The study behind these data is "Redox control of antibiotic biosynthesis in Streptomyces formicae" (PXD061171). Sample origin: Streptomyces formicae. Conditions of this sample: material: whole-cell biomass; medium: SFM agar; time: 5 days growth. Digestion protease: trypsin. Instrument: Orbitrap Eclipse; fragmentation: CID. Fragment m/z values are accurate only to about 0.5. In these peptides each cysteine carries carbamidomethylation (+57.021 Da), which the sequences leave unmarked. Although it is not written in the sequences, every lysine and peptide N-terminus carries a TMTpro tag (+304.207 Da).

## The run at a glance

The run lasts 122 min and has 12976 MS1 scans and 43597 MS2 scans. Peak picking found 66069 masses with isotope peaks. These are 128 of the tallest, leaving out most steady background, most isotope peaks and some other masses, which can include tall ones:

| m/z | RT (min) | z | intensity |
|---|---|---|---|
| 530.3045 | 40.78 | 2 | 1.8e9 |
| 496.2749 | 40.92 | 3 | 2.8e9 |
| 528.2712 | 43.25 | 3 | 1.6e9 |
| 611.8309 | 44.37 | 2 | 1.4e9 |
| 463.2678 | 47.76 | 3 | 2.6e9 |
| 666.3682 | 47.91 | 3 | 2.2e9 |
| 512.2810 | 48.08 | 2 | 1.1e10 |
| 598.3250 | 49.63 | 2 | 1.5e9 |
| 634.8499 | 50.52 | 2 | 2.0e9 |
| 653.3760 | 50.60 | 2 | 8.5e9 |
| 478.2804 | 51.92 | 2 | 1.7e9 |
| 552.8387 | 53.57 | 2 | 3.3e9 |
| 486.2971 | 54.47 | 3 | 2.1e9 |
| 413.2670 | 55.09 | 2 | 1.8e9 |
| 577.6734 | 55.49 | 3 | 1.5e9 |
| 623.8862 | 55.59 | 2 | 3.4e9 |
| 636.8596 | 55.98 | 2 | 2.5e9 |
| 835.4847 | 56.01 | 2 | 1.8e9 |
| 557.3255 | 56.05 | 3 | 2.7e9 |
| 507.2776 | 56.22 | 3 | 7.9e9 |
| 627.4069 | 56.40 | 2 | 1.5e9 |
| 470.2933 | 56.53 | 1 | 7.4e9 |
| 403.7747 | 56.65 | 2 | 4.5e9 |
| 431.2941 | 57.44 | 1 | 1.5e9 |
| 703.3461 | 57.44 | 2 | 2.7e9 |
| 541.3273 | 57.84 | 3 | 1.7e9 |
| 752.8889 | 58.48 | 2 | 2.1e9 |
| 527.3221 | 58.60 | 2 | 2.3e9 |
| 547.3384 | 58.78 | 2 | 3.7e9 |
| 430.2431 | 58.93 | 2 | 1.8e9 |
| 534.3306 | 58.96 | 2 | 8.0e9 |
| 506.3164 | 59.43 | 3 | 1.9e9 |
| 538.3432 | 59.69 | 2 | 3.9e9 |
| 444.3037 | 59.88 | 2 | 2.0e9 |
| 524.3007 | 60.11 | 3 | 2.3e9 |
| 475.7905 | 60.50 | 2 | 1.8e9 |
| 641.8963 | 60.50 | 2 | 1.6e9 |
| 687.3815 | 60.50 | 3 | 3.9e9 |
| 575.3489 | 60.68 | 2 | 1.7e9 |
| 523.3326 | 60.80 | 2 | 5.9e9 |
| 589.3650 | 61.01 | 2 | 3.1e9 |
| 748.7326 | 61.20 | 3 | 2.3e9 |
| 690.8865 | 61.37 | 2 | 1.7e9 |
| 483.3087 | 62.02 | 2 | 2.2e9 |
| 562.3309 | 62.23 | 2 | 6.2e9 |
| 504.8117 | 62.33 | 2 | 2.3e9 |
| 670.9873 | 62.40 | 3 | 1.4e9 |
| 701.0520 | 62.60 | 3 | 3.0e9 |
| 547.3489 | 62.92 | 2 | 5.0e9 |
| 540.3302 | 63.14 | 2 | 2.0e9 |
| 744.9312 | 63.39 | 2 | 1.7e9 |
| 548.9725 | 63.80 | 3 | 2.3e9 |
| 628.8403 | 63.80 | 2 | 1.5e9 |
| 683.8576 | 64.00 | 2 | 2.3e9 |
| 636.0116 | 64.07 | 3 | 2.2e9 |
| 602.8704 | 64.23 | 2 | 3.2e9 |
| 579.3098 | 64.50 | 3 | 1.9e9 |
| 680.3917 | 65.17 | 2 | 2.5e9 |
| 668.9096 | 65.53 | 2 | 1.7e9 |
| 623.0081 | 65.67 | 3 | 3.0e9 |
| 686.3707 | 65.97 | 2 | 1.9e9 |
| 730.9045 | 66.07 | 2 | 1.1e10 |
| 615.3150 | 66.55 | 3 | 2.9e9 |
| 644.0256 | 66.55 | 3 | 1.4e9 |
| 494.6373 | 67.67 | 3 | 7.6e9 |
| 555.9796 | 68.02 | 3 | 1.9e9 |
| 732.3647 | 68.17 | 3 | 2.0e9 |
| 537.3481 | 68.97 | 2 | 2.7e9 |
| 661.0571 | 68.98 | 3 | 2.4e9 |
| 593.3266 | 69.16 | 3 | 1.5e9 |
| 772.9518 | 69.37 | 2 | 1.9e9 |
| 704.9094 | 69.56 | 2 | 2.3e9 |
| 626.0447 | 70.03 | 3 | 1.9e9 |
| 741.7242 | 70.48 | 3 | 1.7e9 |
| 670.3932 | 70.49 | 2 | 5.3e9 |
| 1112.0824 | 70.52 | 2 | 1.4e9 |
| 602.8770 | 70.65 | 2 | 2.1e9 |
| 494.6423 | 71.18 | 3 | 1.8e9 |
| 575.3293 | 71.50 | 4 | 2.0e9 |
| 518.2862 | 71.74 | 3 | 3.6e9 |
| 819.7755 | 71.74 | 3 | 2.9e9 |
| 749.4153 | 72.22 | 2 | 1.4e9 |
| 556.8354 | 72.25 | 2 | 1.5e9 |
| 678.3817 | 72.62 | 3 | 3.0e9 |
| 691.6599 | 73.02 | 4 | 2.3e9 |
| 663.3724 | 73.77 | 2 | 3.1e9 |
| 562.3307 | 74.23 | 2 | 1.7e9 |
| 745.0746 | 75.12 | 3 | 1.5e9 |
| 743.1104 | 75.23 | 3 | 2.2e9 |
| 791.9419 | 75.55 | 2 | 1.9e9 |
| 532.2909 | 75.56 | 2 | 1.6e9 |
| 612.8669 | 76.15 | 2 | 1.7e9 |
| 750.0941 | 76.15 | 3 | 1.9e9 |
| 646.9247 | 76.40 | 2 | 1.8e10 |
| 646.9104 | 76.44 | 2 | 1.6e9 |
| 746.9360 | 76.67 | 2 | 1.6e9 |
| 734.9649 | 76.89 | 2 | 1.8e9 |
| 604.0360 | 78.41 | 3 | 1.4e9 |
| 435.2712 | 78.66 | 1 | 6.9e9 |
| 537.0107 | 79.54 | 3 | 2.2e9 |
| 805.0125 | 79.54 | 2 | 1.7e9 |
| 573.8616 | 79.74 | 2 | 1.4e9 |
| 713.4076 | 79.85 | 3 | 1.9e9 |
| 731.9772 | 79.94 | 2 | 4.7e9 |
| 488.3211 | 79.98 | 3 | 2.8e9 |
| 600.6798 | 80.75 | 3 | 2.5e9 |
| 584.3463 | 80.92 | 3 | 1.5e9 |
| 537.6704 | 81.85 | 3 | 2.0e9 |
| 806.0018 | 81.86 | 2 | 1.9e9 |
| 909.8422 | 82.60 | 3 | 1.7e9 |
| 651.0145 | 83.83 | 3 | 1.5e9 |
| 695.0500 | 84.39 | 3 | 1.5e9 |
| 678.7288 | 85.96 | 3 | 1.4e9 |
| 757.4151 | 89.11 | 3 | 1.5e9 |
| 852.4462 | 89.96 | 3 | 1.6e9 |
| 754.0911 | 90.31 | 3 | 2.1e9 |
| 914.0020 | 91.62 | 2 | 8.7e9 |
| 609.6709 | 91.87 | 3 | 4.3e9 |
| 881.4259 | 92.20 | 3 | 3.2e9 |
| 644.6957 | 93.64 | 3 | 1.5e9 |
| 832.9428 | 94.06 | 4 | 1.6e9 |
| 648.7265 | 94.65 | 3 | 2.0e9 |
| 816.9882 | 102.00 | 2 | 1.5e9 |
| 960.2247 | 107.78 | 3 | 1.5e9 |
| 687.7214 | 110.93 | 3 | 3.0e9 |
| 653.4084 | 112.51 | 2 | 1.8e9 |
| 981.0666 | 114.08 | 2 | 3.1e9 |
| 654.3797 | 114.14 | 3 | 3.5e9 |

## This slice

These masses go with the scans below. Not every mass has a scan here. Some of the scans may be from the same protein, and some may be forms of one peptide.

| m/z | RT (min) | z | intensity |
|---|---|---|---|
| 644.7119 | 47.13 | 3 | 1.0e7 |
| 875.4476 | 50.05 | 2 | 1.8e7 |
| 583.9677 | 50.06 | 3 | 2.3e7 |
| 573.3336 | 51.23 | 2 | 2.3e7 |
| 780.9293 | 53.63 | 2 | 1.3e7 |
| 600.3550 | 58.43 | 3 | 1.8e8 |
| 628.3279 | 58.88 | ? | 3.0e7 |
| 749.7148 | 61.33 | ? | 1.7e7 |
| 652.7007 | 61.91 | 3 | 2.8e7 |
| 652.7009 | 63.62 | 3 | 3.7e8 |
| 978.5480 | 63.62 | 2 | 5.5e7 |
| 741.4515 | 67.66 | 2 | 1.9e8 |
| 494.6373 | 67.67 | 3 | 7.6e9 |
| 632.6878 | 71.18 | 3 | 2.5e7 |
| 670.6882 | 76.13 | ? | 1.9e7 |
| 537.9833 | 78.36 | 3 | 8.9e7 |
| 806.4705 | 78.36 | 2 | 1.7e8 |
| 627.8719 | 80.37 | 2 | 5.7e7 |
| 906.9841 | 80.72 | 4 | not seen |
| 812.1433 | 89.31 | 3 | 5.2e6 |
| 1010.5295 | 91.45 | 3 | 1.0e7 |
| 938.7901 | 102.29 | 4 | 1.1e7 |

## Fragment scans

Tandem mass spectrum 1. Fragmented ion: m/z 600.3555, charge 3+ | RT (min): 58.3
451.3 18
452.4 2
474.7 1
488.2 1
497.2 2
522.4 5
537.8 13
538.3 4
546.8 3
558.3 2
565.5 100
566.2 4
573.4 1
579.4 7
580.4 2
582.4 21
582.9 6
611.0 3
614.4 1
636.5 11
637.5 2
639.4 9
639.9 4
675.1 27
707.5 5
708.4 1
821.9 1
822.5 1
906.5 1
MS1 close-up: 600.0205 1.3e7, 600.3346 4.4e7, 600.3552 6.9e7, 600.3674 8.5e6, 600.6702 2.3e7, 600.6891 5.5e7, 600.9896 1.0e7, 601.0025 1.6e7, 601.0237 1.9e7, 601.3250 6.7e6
Hits: {"ISTGGSVSVAGGAK": "99%"}
Source protein: Htaa domain-containing protein (KY5_2268c, A0A291Q6Z4)
Peaks accounted for: y1 451.3, y2 522.4, y3 579.4, y4 636.5, y5 707.5, b7 906.5, b9(2+) 546.8, b10(2+) 582.4, b11(2+) 611.0, b13(2+) 675.1, b9-H2O(2+) 537.8, y1 M+1 452.4, y3 M+1 580.4, y4 M+1 637.5, y5 M+1 708.4

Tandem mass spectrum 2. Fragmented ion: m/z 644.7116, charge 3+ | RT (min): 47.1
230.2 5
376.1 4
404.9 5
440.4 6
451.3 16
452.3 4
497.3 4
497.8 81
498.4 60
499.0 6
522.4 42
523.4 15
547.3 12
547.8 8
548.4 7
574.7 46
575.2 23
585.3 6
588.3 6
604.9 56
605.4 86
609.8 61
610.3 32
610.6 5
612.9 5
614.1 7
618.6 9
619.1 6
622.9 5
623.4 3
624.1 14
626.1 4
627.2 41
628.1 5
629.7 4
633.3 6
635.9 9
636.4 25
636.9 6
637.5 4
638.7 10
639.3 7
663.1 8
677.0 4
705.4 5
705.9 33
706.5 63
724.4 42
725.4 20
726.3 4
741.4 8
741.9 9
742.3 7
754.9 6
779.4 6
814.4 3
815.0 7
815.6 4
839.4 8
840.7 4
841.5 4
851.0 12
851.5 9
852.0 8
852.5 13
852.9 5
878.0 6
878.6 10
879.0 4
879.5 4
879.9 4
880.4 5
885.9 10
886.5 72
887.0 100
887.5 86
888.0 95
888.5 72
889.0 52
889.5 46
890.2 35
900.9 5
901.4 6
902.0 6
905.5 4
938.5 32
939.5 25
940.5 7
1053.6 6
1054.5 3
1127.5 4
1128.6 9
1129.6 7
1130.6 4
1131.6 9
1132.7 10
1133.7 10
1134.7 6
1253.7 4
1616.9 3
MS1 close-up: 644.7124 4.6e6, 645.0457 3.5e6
Hits: {"AKADVDSDAK": "99%"}
Source protein: Htaa domain-containing protein (KY5_2268c, A0A291Q6Z4)
Peaks accounted for: y1 451.3, y2 522.4, y4 724.4, y5 839.4, y6 938.5, y7 1053.6, b1 376.1, b2(2+) 404.9, b3(2+) 440.4, b4(2+) 497.8, b5(2+) 547.3, b6(2+) 604.9, b8(2+) 705.9, b9(2+) 741.9, a3 851.5, p-H2O(3+) 638.7, y1 M+1 452.3, y2 M+1 523.4, y4 M+1 725.4, y7 M+1 1054.5

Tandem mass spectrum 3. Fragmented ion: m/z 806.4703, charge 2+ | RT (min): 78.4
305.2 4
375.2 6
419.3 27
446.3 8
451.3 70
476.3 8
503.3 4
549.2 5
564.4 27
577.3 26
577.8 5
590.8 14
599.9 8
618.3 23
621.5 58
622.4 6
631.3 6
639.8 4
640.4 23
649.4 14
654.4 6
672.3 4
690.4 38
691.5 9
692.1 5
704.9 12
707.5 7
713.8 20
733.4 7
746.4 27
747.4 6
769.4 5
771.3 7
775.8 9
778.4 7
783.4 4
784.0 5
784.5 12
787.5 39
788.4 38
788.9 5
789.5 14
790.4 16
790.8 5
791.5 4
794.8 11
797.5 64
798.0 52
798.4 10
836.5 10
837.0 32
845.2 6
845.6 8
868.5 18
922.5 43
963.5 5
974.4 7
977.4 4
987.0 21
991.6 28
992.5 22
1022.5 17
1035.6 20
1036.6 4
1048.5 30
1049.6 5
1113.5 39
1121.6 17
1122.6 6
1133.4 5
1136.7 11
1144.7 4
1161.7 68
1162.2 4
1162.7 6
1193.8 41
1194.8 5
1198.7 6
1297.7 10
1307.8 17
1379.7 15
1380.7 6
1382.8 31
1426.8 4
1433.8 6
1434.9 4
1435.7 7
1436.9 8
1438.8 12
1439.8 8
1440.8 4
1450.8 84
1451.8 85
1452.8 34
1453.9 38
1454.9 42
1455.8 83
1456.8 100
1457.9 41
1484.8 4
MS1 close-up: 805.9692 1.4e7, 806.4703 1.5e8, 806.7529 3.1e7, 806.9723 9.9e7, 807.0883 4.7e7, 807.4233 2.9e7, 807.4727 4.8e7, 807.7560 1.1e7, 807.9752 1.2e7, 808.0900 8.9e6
Hits: {"NGTLDWGLK": "99%"}
Source protein: Htaa domain-containing protein (KY5_2268c, A0A291Q6Z4)
Peaks accounted for: y1 451.3, y2 564.4, y3 621.5, y5 922.5, y6 1035.6, y7 1136.7, y8 1193.8, b1 419.3, b2 476.3, b3 577.3, b4 690.4, b6 991.6, b7 1048.5, b8 1161.7, b4-H2O 672.3, b5-H2O 787.5, b6-NH3 974.4, b8-NH3 1144.7, p-H2O(2+) 797.5, y3 M+1 622.4, b4 M+1 691.5, b6 M+1 992.5, y6 M+1 1036.6, b7 M+1 1049.6, y8 M+1 1194.8

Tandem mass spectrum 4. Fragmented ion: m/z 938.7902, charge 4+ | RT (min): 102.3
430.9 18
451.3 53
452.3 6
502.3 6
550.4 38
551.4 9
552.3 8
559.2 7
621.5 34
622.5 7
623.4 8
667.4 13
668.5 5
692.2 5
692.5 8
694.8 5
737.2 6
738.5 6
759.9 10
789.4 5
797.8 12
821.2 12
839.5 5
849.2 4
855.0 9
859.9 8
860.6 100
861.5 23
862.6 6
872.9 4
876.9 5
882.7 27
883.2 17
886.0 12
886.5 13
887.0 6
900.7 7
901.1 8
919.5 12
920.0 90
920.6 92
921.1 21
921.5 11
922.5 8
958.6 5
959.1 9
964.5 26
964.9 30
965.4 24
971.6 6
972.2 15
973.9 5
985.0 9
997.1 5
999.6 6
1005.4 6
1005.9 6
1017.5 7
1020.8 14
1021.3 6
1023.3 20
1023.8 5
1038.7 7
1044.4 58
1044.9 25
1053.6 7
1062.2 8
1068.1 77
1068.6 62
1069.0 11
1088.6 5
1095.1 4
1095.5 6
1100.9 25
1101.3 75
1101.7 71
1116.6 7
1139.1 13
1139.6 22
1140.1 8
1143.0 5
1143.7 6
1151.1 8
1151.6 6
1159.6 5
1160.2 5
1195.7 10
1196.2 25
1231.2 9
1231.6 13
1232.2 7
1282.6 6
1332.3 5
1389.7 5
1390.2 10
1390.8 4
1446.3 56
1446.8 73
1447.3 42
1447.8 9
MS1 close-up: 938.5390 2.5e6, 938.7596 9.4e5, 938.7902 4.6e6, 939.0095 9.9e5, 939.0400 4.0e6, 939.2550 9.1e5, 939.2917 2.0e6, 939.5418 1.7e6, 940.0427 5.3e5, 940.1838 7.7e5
Hits: {"GEPSMDTIASLKPDLIIATTDLPAAAVK via the M+1 peak": "99%"}
Source protein: Ferric hydroxamate ABC transporter, periplasmic substrate binding protein FhuD (KY5_0692c, A0A291Q1U5)
Peaks accounted for: y1 451.3, y2 550.4, y3 621.5, y4 692.5, y6 860.6, y6(2+) 430.9, y8 1088.6, b12(2+) 920.0, b16(2+) 1139.6, b17(2+) 1196.2, b18(2+) 1231.6, b20(2+) 1332.3, b21(2+) 1390.2, b22(2+) 1446.8, y1 M+1 452.3, y2 M+1 551.4, y3 M+1 622.5, y6 M+1 861.5

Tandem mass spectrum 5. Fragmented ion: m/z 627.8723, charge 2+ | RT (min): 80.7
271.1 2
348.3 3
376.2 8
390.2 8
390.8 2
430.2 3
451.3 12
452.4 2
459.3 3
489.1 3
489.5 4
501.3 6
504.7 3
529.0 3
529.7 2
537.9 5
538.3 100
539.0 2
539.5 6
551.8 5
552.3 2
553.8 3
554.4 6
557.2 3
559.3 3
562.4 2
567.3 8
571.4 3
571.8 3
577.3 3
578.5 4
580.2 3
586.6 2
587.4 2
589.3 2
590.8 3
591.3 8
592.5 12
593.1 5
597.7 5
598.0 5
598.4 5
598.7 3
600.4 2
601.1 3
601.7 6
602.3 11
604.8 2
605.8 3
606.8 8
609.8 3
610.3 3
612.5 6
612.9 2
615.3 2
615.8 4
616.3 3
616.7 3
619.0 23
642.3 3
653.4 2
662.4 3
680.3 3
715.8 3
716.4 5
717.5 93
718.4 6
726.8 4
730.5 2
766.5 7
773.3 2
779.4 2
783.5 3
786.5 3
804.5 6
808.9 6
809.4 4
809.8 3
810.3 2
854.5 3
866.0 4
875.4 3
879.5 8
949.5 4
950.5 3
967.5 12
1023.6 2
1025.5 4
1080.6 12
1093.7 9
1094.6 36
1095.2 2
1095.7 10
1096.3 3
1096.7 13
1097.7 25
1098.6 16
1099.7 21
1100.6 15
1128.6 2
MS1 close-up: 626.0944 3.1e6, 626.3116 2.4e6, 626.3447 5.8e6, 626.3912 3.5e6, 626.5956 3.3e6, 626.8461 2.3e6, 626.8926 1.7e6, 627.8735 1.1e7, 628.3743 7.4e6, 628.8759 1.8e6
Hits: {"ALLDSYLR": "99%"}
Source protein: UL36 very large tegument protein (KY5_6700, A0A291QJH9)
Peaks accounted for: y3 451.3, y4 538.3, y5 653.4, y6 766.5, y7 879.5, b1 376.2, b2 489.5, b3 602.3, b4 717.5, b5 804.5, b6 967.5, b7 1080.6, b5-H2O 786.5, b6-H2O 949.5, a1 348.3, p-H2O(2+) 619.0, y3 M+1 452.4, b4 M+1 718.4

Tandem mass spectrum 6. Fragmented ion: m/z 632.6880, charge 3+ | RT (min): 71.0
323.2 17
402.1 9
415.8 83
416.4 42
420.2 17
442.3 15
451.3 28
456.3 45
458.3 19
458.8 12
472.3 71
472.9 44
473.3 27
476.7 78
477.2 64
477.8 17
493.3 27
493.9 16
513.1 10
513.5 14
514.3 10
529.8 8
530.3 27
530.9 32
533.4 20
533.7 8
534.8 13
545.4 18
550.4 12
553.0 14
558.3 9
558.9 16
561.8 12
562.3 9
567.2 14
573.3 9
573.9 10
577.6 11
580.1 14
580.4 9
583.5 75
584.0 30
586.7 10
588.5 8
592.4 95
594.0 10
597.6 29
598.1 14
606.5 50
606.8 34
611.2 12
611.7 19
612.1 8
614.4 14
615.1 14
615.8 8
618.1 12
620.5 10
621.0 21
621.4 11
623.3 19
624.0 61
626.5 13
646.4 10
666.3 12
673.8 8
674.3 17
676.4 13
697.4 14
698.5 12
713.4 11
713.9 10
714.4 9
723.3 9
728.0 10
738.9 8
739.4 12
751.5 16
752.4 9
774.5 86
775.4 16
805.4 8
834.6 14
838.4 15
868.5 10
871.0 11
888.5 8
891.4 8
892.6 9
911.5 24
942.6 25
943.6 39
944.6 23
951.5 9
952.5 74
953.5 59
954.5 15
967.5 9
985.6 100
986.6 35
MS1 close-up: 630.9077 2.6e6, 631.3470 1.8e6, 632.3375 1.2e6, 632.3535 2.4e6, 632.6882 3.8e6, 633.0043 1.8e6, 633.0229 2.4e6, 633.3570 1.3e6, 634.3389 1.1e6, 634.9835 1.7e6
Hits: {"DILQHPTIEALGER": "98%"}
Source protein: Peptide synthetase (KY5_0234, A0A291Q0Y5)
Peaks accounted for: y5 545.4, y6 674.3, y8 888.5, y9 985.6, y10(2+) 561.8, y13(2+) 738.9, b1 420.2, b2 533.4, b3 646.4, b4 774.5, b5 911.5, b9(2+) 676.4, y9(2+) or y13(3+) 493.3, b4 M+1 775.4, y9 M+1 986.6

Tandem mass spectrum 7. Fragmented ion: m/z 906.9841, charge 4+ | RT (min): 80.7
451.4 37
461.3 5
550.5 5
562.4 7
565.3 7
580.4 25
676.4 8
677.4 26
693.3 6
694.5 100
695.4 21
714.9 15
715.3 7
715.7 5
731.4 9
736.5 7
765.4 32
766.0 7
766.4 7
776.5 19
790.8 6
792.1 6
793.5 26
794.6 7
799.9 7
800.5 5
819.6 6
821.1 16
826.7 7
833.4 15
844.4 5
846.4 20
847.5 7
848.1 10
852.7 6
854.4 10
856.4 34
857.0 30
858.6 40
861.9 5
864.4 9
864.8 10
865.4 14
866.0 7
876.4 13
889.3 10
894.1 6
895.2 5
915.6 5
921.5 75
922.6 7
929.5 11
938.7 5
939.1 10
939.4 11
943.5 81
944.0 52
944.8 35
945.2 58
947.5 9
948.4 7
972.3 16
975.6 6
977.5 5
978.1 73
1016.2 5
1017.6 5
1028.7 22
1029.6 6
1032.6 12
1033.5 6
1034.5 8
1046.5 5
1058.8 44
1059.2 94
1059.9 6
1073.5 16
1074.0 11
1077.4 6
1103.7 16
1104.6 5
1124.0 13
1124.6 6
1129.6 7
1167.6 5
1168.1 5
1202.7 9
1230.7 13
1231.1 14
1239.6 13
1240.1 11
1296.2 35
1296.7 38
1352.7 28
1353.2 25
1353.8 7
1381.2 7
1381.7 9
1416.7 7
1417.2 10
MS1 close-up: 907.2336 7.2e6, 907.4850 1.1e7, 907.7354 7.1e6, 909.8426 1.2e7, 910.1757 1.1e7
Hits: {"AFADGYVTGNQTSIRPYTSGSLIGAVNEK": "99%"}
Source protein: Ferric hydroxamate ABC transporter, periplasmic substrate binding protein FhuD (KY5_0692c, A0A291Q1U5)
Peaks accounted for: y1 451.4, y2 580.4, y3 694.5, y4 793.5, y6 921.5, y6(2+) 461.3, b6 929.5, b7 1028.7, b8 1129.6, b12(2+) 765.4, b14(2+) 865.4, b15(2+) 943.5, b17(2+) 1073.5, b18(2+) 1124.0, b19(2+) 1167.6, b21(2+) 1239.6, b22(2+) 1296.2, b23(2+) 1352.7, b24(2+) 1381.2, b25(2+) 1417.2, y2-H2O 562.4, y3-H2O 676.4, y3-NH3 677.4, y4-NH3 776.5, y7-NH3 1017.6, b14-H2O(2+) 856.4, b21-H2O(2+) 1230.7, y3 M+1 695.4, y4 M+1 794.6, y6 M+1 922.6, b7 M+1 1029.6

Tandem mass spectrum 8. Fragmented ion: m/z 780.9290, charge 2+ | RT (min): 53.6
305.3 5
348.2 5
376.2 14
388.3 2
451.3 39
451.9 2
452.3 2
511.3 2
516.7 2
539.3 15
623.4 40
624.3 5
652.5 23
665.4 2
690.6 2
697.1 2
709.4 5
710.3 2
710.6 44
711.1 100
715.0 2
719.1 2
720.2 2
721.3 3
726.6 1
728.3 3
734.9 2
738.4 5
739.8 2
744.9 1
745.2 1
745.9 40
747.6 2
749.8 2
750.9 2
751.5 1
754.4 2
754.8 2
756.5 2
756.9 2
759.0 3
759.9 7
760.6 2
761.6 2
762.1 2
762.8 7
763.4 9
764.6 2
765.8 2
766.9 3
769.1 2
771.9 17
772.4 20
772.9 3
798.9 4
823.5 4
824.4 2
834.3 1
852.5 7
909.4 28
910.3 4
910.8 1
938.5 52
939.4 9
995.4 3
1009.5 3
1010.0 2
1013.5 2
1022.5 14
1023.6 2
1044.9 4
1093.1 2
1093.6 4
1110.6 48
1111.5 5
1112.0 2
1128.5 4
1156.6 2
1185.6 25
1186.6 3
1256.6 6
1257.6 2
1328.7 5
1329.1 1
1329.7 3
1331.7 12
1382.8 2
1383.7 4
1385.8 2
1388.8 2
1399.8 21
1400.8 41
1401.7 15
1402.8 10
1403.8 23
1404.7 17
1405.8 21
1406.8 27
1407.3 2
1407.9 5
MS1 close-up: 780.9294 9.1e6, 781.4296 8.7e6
Hits: {"AYIGNDGDK": "99%"}
Source protein: Ferric hydroxamate ABC transporter, periplasmic substrate binding protein FhuD (KY5_0692c, A0A291Q1U5)
Peaks accounted for: y1 451.3, y3 623.4, y4 738.4, y5 852.5, y6 909.4, y7 1022.5, y8 1185.6, b1 376.2, b2 539.3, b3 652.5, b4 709.4, b5 823.5, b6 938.5, b7 995.4, b8 1110.6, y4-NH3 721.3, b8-NH3 1093.6, a1 348.2, p-H2O(2+) 771.9, y3 M+1 624.3, b4 M+1 710.3, b5 M+1 824.4, y6 M+1 910.3, b6 M+1 939.4, y7 M+1 1023.6, b8 M+1 1111.5, y8 M+1 1186.6

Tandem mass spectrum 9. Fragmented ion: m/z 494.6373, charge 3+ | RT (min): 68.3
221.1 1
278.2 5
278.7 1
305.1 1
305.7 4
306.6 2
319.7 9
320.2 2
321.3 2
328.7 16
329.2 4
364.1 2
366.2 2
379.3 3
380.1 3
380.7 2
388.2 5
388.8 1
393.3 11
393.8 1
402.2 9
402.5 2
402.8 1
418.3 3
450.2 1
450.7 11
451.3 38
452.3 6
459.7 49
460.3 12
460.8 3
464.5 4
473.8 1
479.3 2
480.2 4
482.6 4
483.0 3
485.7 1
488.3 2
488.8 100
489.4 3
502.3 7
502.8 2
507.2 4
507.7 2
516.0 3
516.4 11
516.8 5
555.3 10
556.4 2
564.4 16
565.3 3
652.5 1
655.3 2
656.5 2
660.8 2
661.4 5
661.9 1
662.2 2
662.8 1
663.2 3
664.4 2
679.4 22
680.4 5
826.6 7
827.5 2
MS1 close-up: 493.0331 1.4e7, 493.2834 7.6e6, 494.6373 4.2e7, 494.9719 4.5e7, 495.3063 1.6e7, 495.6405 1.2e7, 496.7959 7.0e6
Hits: {"IHTFDIK": "99%"}
Source protein: Htaa domain-containing protein (KY5_2268c, A0A291Q6Z4)
Peaks accounted for: y1 451.3, y2 564.4, y3 679.4, y4 826.6, y5(2+) 464.5, b1 418.3, b2 555.3, b2(2+) 278.2, b3(2+) 328.7, b4(2+) 402.2, b5(2+) 459.7, b6(2+) 516.4, y3-H2O 661.4, b4-H2O(2+) 393.3, b5-H2O(2+) 450.7, p-H2O(3+) 488.8, y1 M+1 452.3, b2 M+1 556.4, y2 M+1 565.3, y3 M+1 680.4, y4 M+1 827.5

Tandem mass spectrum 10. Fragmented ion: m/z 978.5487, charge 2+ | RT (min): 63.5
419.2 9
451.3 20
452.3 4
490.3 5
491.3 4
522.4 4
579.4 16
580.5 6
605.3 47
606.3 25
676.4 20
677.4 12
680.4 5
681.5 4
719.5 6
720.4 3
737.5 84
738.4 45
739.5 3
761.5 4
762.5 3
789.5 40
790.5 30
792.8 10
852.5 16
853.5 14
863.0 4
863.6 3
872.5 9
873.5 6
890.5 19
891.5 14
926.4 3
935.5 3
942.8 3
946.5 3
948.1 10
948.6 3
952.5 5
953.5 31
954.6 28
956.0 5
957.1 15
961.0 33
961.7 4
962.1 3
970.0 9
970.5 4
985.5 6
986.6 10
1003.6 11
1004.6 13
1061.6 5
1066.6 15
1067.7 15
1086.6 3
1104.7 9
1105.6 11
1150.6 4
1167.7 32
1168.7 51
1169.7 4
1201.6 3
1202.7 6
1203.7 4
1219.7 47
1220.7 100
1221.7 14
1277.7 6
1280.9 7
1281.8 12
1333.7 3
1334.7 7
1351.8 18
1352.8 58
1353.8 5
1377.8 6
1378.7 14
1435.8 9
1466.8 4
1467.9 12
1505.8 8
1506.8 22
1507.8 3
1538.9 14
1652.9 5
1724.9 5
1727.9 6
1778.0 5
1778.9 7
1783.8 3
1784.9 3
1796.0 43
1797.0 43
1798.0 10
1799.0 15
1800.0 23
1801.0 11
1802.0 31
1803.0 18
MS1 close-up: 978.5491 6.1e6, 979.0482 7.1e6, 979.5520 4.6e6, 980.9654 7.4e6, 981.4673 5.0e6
Hits: {"NADAITLTDGTGAK": "99%"}
Source protein: Ferric hydroxamate ABC transporter, periplasmic substrate binding protein FhuD (KY5_0692c, A0A291Q1U5)
Peaks accounted for: y1 451.3, y2 522.4, y3 579.4, y4 680.4, y5 737.5, y6 852.5, y7 953.5, y8 1066.6, y9 1167.7, y10 1280.9, y11 1351.8, y12 1466.8, b1 419.2, b2 490.3, b3 605.3, b4 676.4, b5 789.5, b6 890.5, b7 1003.6, b8 1104.7, b9 1219.7, b11 1377.8, b13 1505.8, y5-H2O 719.5, y7-H2O 935.5, y9-NH3 1150.6, y11-H2O 1333.7, y11-NH3 1334.7, b6-H2O 872.5, b7-H2O 985.5, b7-NH3 986.6, b8-H2O 1086.6, b9-H2O 1201.6, b9-NH3 1202.7, a5 761.5, y1 M+1 452.3, y3 M+1 580.5, b3 M+1 606.3, y5 M+1 738.4, b9-NH3 M+1 1203.7

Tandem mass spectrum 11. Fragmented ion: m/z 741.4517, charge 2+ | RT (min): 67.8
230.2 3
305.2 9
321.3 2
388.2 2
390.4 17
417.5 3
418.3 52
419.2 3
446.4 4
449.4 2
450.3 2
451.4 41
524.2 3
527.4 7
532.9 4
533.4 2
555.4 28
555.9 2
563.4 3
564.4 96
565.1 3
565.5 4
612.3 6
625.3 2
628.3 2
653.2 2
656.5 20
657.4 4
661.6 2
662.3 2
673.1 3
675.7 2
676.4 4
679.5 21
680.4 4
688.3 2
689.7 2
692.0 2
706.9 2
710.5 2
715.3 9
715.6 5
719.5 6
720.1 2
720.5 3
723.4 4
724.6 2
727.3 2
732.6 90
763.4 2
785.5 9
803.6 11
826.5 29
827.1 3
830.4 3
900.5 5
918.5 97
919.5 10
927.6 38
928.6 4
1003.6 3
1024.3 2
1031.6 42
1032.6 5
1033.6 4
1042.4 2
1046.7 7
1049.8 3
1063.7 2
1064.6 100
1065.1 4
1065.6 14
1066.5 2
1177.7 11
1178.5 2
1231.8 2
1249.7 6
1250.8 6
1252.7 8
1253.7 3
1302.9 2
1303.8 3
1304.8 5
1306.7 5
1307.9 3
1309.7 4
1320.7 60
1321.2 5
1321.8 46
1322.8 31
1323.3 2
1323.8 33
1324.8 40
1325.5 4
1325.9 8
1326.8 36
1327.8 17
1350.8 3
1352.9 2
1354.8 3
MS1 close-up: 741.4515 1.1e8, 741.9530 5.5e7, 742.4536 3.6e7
The same neutral mass as scan 9, at another charge and at about the same time. Recurring here: scan 9's b1, b2, y1, y2, y3 and y4.
Hits: {"IHTFDIK": "99%"}
Source protein: Htaa domain-containing protein (KY5_2268c, A0A291Q6Z4)
Peaks accounted for: y1 451.4, y2 564.4, y3 679.5, y4 826.5, y5 927.6, y6 1064.6, y6(2+) 532.9, b1 418.3, b2 555.4, b3 656.5, b4 803.6, b5 918.5, b6 1031.6, y3-NH3 662.3, y6-H2O 1046.7, b4-H2O 785.5, b5-H2O 900.5, a1 390.4, a2 527.4, a6 1003.6, p-H2O(2+) 732.6, b1 M+1 419.2, b3 M+1 657.4, y3 M+1 680.4, b5 M+1 919.5, y5 M+1 928.6, b6 M+1 1032.6

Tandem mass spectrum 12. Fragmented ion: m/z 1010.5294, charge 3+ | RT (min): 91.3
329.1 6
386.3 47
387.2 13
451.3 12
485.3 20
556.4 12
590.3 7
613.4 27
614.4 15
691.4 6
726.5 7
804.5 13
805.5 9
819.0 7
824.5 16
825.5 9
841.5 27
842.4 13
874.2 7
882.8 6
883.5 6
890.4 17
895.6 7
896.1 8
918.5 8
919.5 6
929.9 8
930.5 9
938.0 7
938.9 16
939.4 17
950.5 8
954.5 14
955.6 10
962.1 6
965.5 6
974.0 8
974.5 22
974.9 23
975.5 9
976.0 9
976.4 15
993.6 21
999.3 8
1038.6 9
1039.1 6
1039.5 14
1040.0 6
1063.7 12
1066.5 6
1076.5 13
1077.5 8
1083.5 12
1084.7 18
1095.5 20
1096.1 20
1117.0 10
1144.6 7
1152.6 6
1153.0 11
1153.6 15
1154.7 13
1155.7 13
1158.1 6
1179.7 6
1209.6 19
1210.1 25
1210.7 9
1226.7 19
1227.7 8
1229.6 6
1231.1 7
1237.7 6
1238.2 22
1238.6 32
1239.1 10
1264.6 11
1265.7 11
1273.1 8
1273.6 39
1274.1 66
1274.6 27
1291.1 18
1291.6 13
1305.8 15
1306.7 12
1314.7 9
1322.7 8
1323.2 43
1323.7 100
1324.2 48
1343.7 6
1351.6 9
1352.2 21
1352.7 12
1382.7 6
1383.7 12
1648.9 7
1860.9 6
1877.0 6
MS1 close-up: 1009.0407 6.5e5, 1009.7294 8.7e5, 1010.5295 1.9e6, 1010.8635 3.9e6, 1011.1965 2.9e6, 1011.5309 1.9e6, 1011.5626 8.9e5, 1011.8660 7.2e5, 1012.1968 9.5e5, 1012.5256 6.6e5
Hits: {"ADVTLNGTTQNDIDLAELDLGAVGPGR": "99%"}
Source protein: Htaa domain-containing protein (KY5_2268c, A0A291Q6Z4)
Peaks accounted for: y3 329.1, y4 386.3, y5 485.3, y6 556.4, y7 613.4, y8 726.5, y9 841.5, y10 954.5, y11 1083.5, y14 1382.7, b3 590.3, b4 691.4, b5 804.5, b6 918.5, b8 1076.5, b10 1305.8, b15(2+) 938.9, b16(2+) 974.0, b17(2+) 1038.6, b18(2+) 1095.5, b19(2+) 1153.0, b20(2+) 1209.6, b21(2+) 1237.7, b22(2+) 1273.6, b23(2+) 1322.7, b24(2+) 1351.6, y11-NH3 1066.5, b13(2+) or y9-NH3 824.5, y4 M+1 387.2, b5 M+1 805.5, y9 M+1 842.4, y10 M+1 955.6, b8 M+1 1077.5, b10 M+1 1306.7

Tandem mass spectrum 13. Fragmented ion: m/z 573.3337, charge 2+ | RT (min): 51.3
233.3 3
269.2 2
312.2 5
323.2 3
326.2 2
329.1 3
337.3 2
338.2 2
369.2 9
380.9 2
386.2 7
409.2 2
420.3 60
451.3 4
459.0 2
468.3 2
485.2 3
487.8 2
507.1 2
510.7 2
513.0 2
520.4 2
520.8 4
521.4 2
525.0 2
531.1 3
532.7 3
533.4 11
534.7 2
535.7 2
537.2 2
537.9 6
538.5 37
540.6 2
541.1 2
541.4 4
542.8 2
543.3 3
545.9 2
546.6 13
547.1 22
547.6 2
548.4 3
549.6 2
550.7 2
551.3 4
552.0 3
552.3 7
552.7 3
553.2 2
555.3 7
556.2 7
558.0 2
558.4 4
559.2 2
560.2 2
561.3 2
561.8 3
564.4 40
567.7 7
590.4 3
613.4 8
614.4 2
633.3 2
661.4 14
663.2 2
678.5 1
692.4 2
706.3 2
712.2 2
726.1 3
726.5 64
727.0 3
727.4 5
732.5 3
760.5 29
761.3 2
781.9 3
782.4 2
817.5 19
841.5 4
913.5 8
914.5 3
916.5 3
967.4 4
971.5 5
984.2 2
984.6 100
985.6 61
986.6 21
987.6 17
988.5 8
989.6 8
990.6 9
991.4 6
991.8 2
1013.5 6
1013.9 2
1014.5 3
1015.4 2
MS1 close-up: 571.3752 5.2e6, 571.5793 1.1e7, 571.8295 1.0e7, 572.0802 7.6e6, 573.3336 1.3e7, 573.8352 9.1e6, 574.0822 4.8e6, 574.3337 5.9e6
Relative to scan 12, this peptide measures about 1883.91 Da lighter. The peaks in common include that scan's y3, y4, y5, y7 and y8.
Hits: {"DLGAVGPGR": "99%"}
Source protein: Htaa domain-containing protein (KY5_2268c, A0A291Q6Z4)
Peaks accounted for: y3 329.1, y4 386.2, y5 485.2, y7 613.4, y8 726.5, b1 420.3, b2 533.4, b3 590.4, b4 661.4, b5 760.5, b6 817.5, b8 971.5, y3-NH3 312.2, y4-NH3 369.2, y5-NH3 468.3, a5 732.5, p-H2O(2+) 564.4, y7 M+1 614.4, b5 M+1 761.3

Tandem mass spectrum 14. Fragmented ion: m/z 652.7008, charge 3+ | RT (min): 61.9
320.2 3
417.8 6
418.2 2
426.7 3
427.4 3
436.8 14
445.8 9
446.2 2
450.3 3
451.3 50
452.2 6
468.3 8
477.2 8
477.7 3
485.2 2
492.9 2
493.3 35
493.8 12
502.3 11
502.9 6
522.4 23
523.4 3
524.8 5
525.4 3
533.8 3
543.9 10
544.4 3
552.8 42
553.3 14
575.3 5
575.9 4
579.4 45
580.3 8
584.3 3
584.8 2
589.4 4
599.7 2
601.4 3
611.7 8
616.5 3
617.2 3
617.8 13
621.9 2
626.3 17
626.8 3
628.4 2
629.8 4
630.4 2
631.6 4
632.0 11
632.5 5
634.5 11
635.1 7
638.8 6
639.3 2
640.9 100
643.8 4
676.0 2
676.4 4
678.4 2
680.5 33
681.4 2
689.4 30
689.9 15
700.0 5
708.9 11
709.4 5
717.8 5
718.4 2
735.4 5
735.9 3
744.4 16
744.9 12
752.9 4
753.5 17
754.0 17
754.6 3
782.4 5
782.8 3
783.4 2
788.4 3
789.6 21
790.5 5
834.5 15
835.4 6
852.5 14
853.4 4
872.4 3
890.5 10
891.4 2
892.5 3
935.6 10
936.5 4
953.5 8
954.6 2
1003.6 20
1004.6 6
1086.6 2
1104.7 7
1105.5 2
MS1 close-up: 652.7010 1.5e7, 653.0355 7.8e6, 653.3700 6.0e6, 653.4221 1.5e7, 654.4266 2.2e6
Same neutral mass as scan 10, in a different charge state, but 2 min earlier. Recurring here: that scan's b7, b8, y1, y2, y3, y4, y6 and y7.
Hits: {"NADAITLTDGTGAK": "99%"}
Source protein: Ferric hydroxamate ABC transporter, periplasmic substrate binding protein FhuD (KY5_0692c, A0A291Q1U5)
Peaks accounted for: y1 451.3, y2 522.4, y3 579.4, y4 680.5, y6 852.5, y7 953.5, y10(2+) 640.9, b5 789.6, b6 890.5, b7 1003.6, b7(2+) 502.3, b8 1104.7, b8(2+) 552.8, b11(2+) 689.4, b13(2+) 753.5, y6-H2O 834.5, y7-H2O 935.6, y7-H2O(2+) 468.3, y10-H2O(2+) 632.0, b7-H2O(2+) 493.3, b8-H2O(2+) 543.9, b12-H2O(2+) 708.9, b13-H2O(2+) 744.4, y1 M+1 452.2, y2 M+1 523.4, y3 M+1 580.3, y4 M+1 681.4, b5 M+1 790.5, y6-H2O M+1 835.4, y6 M+1 853.4, b6 M+1 891.4, y7 M+1 954.6, b7 M+1 1004.6, b8 M+1 1105.5

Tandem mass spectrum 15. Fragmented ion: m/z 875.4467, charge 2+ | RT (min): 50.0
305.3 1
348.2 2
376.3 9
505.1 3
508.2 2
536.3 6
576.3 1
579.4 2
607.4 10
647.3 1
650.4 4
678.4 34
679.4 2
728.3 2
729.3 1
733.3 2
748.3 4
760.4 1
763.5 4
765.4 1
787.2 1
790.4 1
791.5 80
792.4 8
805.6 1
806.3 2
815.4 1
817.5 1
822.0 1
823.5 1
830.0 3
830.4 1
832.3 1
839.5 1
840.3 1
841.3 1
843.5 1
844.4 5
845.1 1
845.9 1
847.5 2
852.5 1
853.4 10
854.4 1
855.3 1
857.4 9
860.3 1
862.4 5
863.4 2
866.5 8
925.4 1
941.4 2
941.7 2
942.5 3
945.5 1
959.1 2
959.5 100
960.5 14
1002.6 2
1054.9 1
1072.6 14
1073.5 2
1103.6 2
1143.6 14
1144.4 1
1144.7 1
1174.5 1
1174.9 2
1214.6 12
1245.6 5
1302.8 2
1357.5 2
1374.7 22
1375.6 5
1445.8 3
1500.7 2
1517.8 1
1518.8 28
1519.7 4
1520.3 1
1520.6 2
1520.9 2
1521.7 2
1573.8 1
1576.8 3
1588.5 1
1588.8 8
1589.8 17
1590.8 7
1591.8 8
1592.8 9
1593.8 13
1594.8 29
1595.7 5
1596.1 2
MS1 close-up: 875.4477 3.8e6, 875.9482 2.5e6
Hits: {"ACAALPGGTAAGTDGR": "99%"}
Source protein: Penicillin amidase (KY5_7669c, A0A291QME1)
Peaks accounted for: y5 505.1, y8 748.3, y10 862.4, y11 959.5, y12 1072.6, y13 1143.6, y14 1214.6, y15 1374.7, b1 376.3, b2 536.3, b3 607.4, b4 678.4, b5 791.5, b8 1002.6, b11 1245.6, b14 1518.8, y10-H2O 844.4, y11-NH3 942.5, a1 348.2, a3 579.4, a4 650.4, a5 763.5, p-H2O(2+) 866.5, b4 M+1 679.4, b5 M+1 792.4, y10 M+1 863.4, y11 M+1 960.5, y12 M+1 1073.5, y13 M+1 1144.4, y15 M+1 1375.6, b14 M+1 1519.7

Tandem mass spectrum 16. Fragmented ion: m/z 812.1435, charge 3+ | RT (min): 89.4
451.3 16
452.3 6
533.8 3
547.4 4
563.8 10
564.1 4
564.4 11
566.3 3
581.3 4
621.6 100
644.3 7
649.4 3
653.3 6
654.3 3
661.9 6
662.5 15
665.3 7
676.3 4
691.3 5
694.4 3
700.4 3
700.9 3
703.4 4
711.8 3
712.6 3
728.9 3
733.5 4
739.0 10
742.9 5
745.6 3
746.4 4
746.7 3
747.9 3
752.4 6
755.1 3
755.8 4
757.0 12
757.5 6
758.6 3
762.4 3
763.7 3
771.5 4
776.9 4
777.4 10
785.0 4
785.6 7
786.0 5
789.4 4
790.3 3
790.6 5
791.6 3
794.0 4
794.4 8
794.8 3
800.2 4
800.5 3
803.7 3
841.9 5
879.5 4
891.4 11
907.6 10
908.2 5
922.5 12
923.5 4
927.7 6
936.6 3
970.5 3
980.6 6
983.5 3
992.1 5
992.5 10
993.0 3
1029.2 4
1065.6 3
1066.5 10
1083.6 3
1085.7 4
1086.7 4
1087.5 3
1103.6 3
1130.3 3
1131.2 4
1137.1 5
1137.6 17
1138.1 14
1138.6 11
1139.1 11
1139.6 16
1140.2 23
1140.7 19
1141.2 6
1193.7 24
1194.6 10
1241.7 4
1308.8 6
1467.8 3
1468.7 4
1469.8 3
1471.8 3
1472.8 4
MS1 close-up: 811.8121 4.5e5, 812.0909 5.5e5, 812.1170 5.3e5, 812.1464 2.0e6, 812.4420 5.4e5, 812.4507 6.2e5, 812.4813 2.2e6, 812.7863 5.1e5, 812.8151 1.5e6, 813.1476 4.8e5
Relative to scan 3, this peptide measures about 822.48 Da heavier. Recurring here: scan 3's y1, y2, y5 and y8. Shifted by that mass: that scan's b1 to 1241.7 (b5 here).
Hits: {"FELKN[Deamidated]GTLDWGLK": "95%"}
Source protein: Htaa domain-containing protein (KY5_2268c, A0A291Q6Z4)
Peaks accounted for: y1 451.3, y2 564.4, y5 922.5, y8 1193.7, y9 1308.8, y12(2+) 992.1, b2 581.3, b3 694.4, b4(2+) 563.8, b5 1241.7, b7(2+) 700.4, b8(2+) 757.0, b10(2+) 907.6, y3 or b5(2+) 621.6, y5 M+1 923.5, y8 M+1 1194.6

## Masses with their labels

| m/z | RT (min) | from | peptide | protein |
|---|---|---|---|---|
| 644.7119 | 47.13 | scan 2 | AKADVDSDAK | Htaa domain-containing protein (A0A291Q6Z4) |
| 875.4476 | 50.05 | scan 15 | ACAALPGGTAAGTDGR | Penicillin amidase (A0A291QME1) |
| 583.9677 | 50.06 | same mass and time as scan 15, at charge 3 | ACAALPGGTAAGTDGR | Penicillin amidase (A0A291QME1) |
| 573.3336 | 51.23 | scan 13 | DLGAVGPGR | Htaa domain-containing protein (A0A291Q6Z4) |
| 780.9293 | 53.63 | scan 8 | AYIGNDGDK | Ferric hydroxamate ABC transporter, periplasmic substrate binding protein FhuD (A0A291Q1U5) |
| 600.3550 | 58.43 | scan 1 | ISTGGSVSVAGGAK | Htaa domain-containing protein (A0A291Q6Z4) |
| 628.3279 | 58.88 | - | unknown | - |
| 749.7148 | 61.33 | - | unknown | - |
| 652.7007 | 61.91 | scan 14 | NADAITLTDGTGAK | Ferric hydroxamate ABC transporter, periplasmic substrate binding protein FhuD (A0A291Q1U5) |
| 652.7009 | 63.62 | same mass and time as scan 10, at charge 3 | NADAITLTDGTGAK | Ferric hydroxamate ABC transporter, periplasmic substrate binding protein FhuD (A0A291Q1U5) |
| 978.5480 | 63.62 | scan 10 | NADAITLTDGTGAK | Ferric hydroxamate ABC transporter, periplasmic substrate binding protein FhuD (A0A291Q1U5) |
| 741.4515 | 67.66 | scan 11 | IHTFDIK | Htaa domain-containing protein (A0A291Q6Z4) |
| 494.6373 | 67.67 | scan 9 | IHTFDIK | Htaa domain-containing protein (A0A291Q6Z4) |
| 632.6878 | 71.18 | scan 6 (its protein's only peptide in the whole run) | DILQHPTIEALGER | Peptide synthetase (A0A291Q0Y5) (rests on one peptide) |
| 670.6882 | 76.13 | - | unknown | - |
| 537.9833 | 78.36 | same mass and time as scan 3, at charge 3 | NGTLDWGLK | Htaa domain-containing protein (A0A291Q6Z4) |
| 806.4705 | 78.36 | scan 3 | NGTLDWGLK | Htaa domain-containing protein (A0A291Q6Z4) |
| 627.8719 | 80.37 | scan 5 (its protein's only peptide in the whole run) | ALLDSYLR | UL36 very large tegument protein (A0A291QJH9) (rests on one peptide) |
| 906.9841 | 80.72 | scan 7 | AFADGYVTGNQTSIRPYTSGSLIGAVNEK | Ferric hydroxamate ABC transporter, periplasmic substrate binding protein FhuD (A0A291Q1U5) |
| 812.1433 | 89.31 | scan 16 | FELKN[Deamidated]GTLDWGLK | Htaa domain-containing protein (A0A291Q6Z4) |
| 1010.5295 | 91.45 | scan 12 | ADVTLNGTTQNDIDLAELDLGAVGPGR | Htaa domain-containing protein (A0A291Q6Z4) |
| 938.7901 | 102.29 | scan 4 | GEPSMDTIASLKPDLIIATTDLPAAAVK via the M+1 peak | Ferric hydroxamate ABC transporter, periplasmic substrate binding protein FhuD (A0A291Q1U5) |

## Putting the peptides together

- Scans 1, 2, 3, 9, 11, 12, 13 and 16: 7 peptides of Htaa domain-containing protein (KY5_2268c, A0A291Q6Z4). These scans cover residues 42-54, 115-121, 138-164, 282-295 and 306-315 of its 508 residues.
- Scans 4, 7, 8, 10 and 14: 4 peptides of Ferric hydroxamate ABC transporter, periplasmic substrate binding protein FhuD (KY5_0692c, A0A291Q1U5). These scans cover residues 35-48, 106-133, 202-230 and 265-273 of its 328 residues.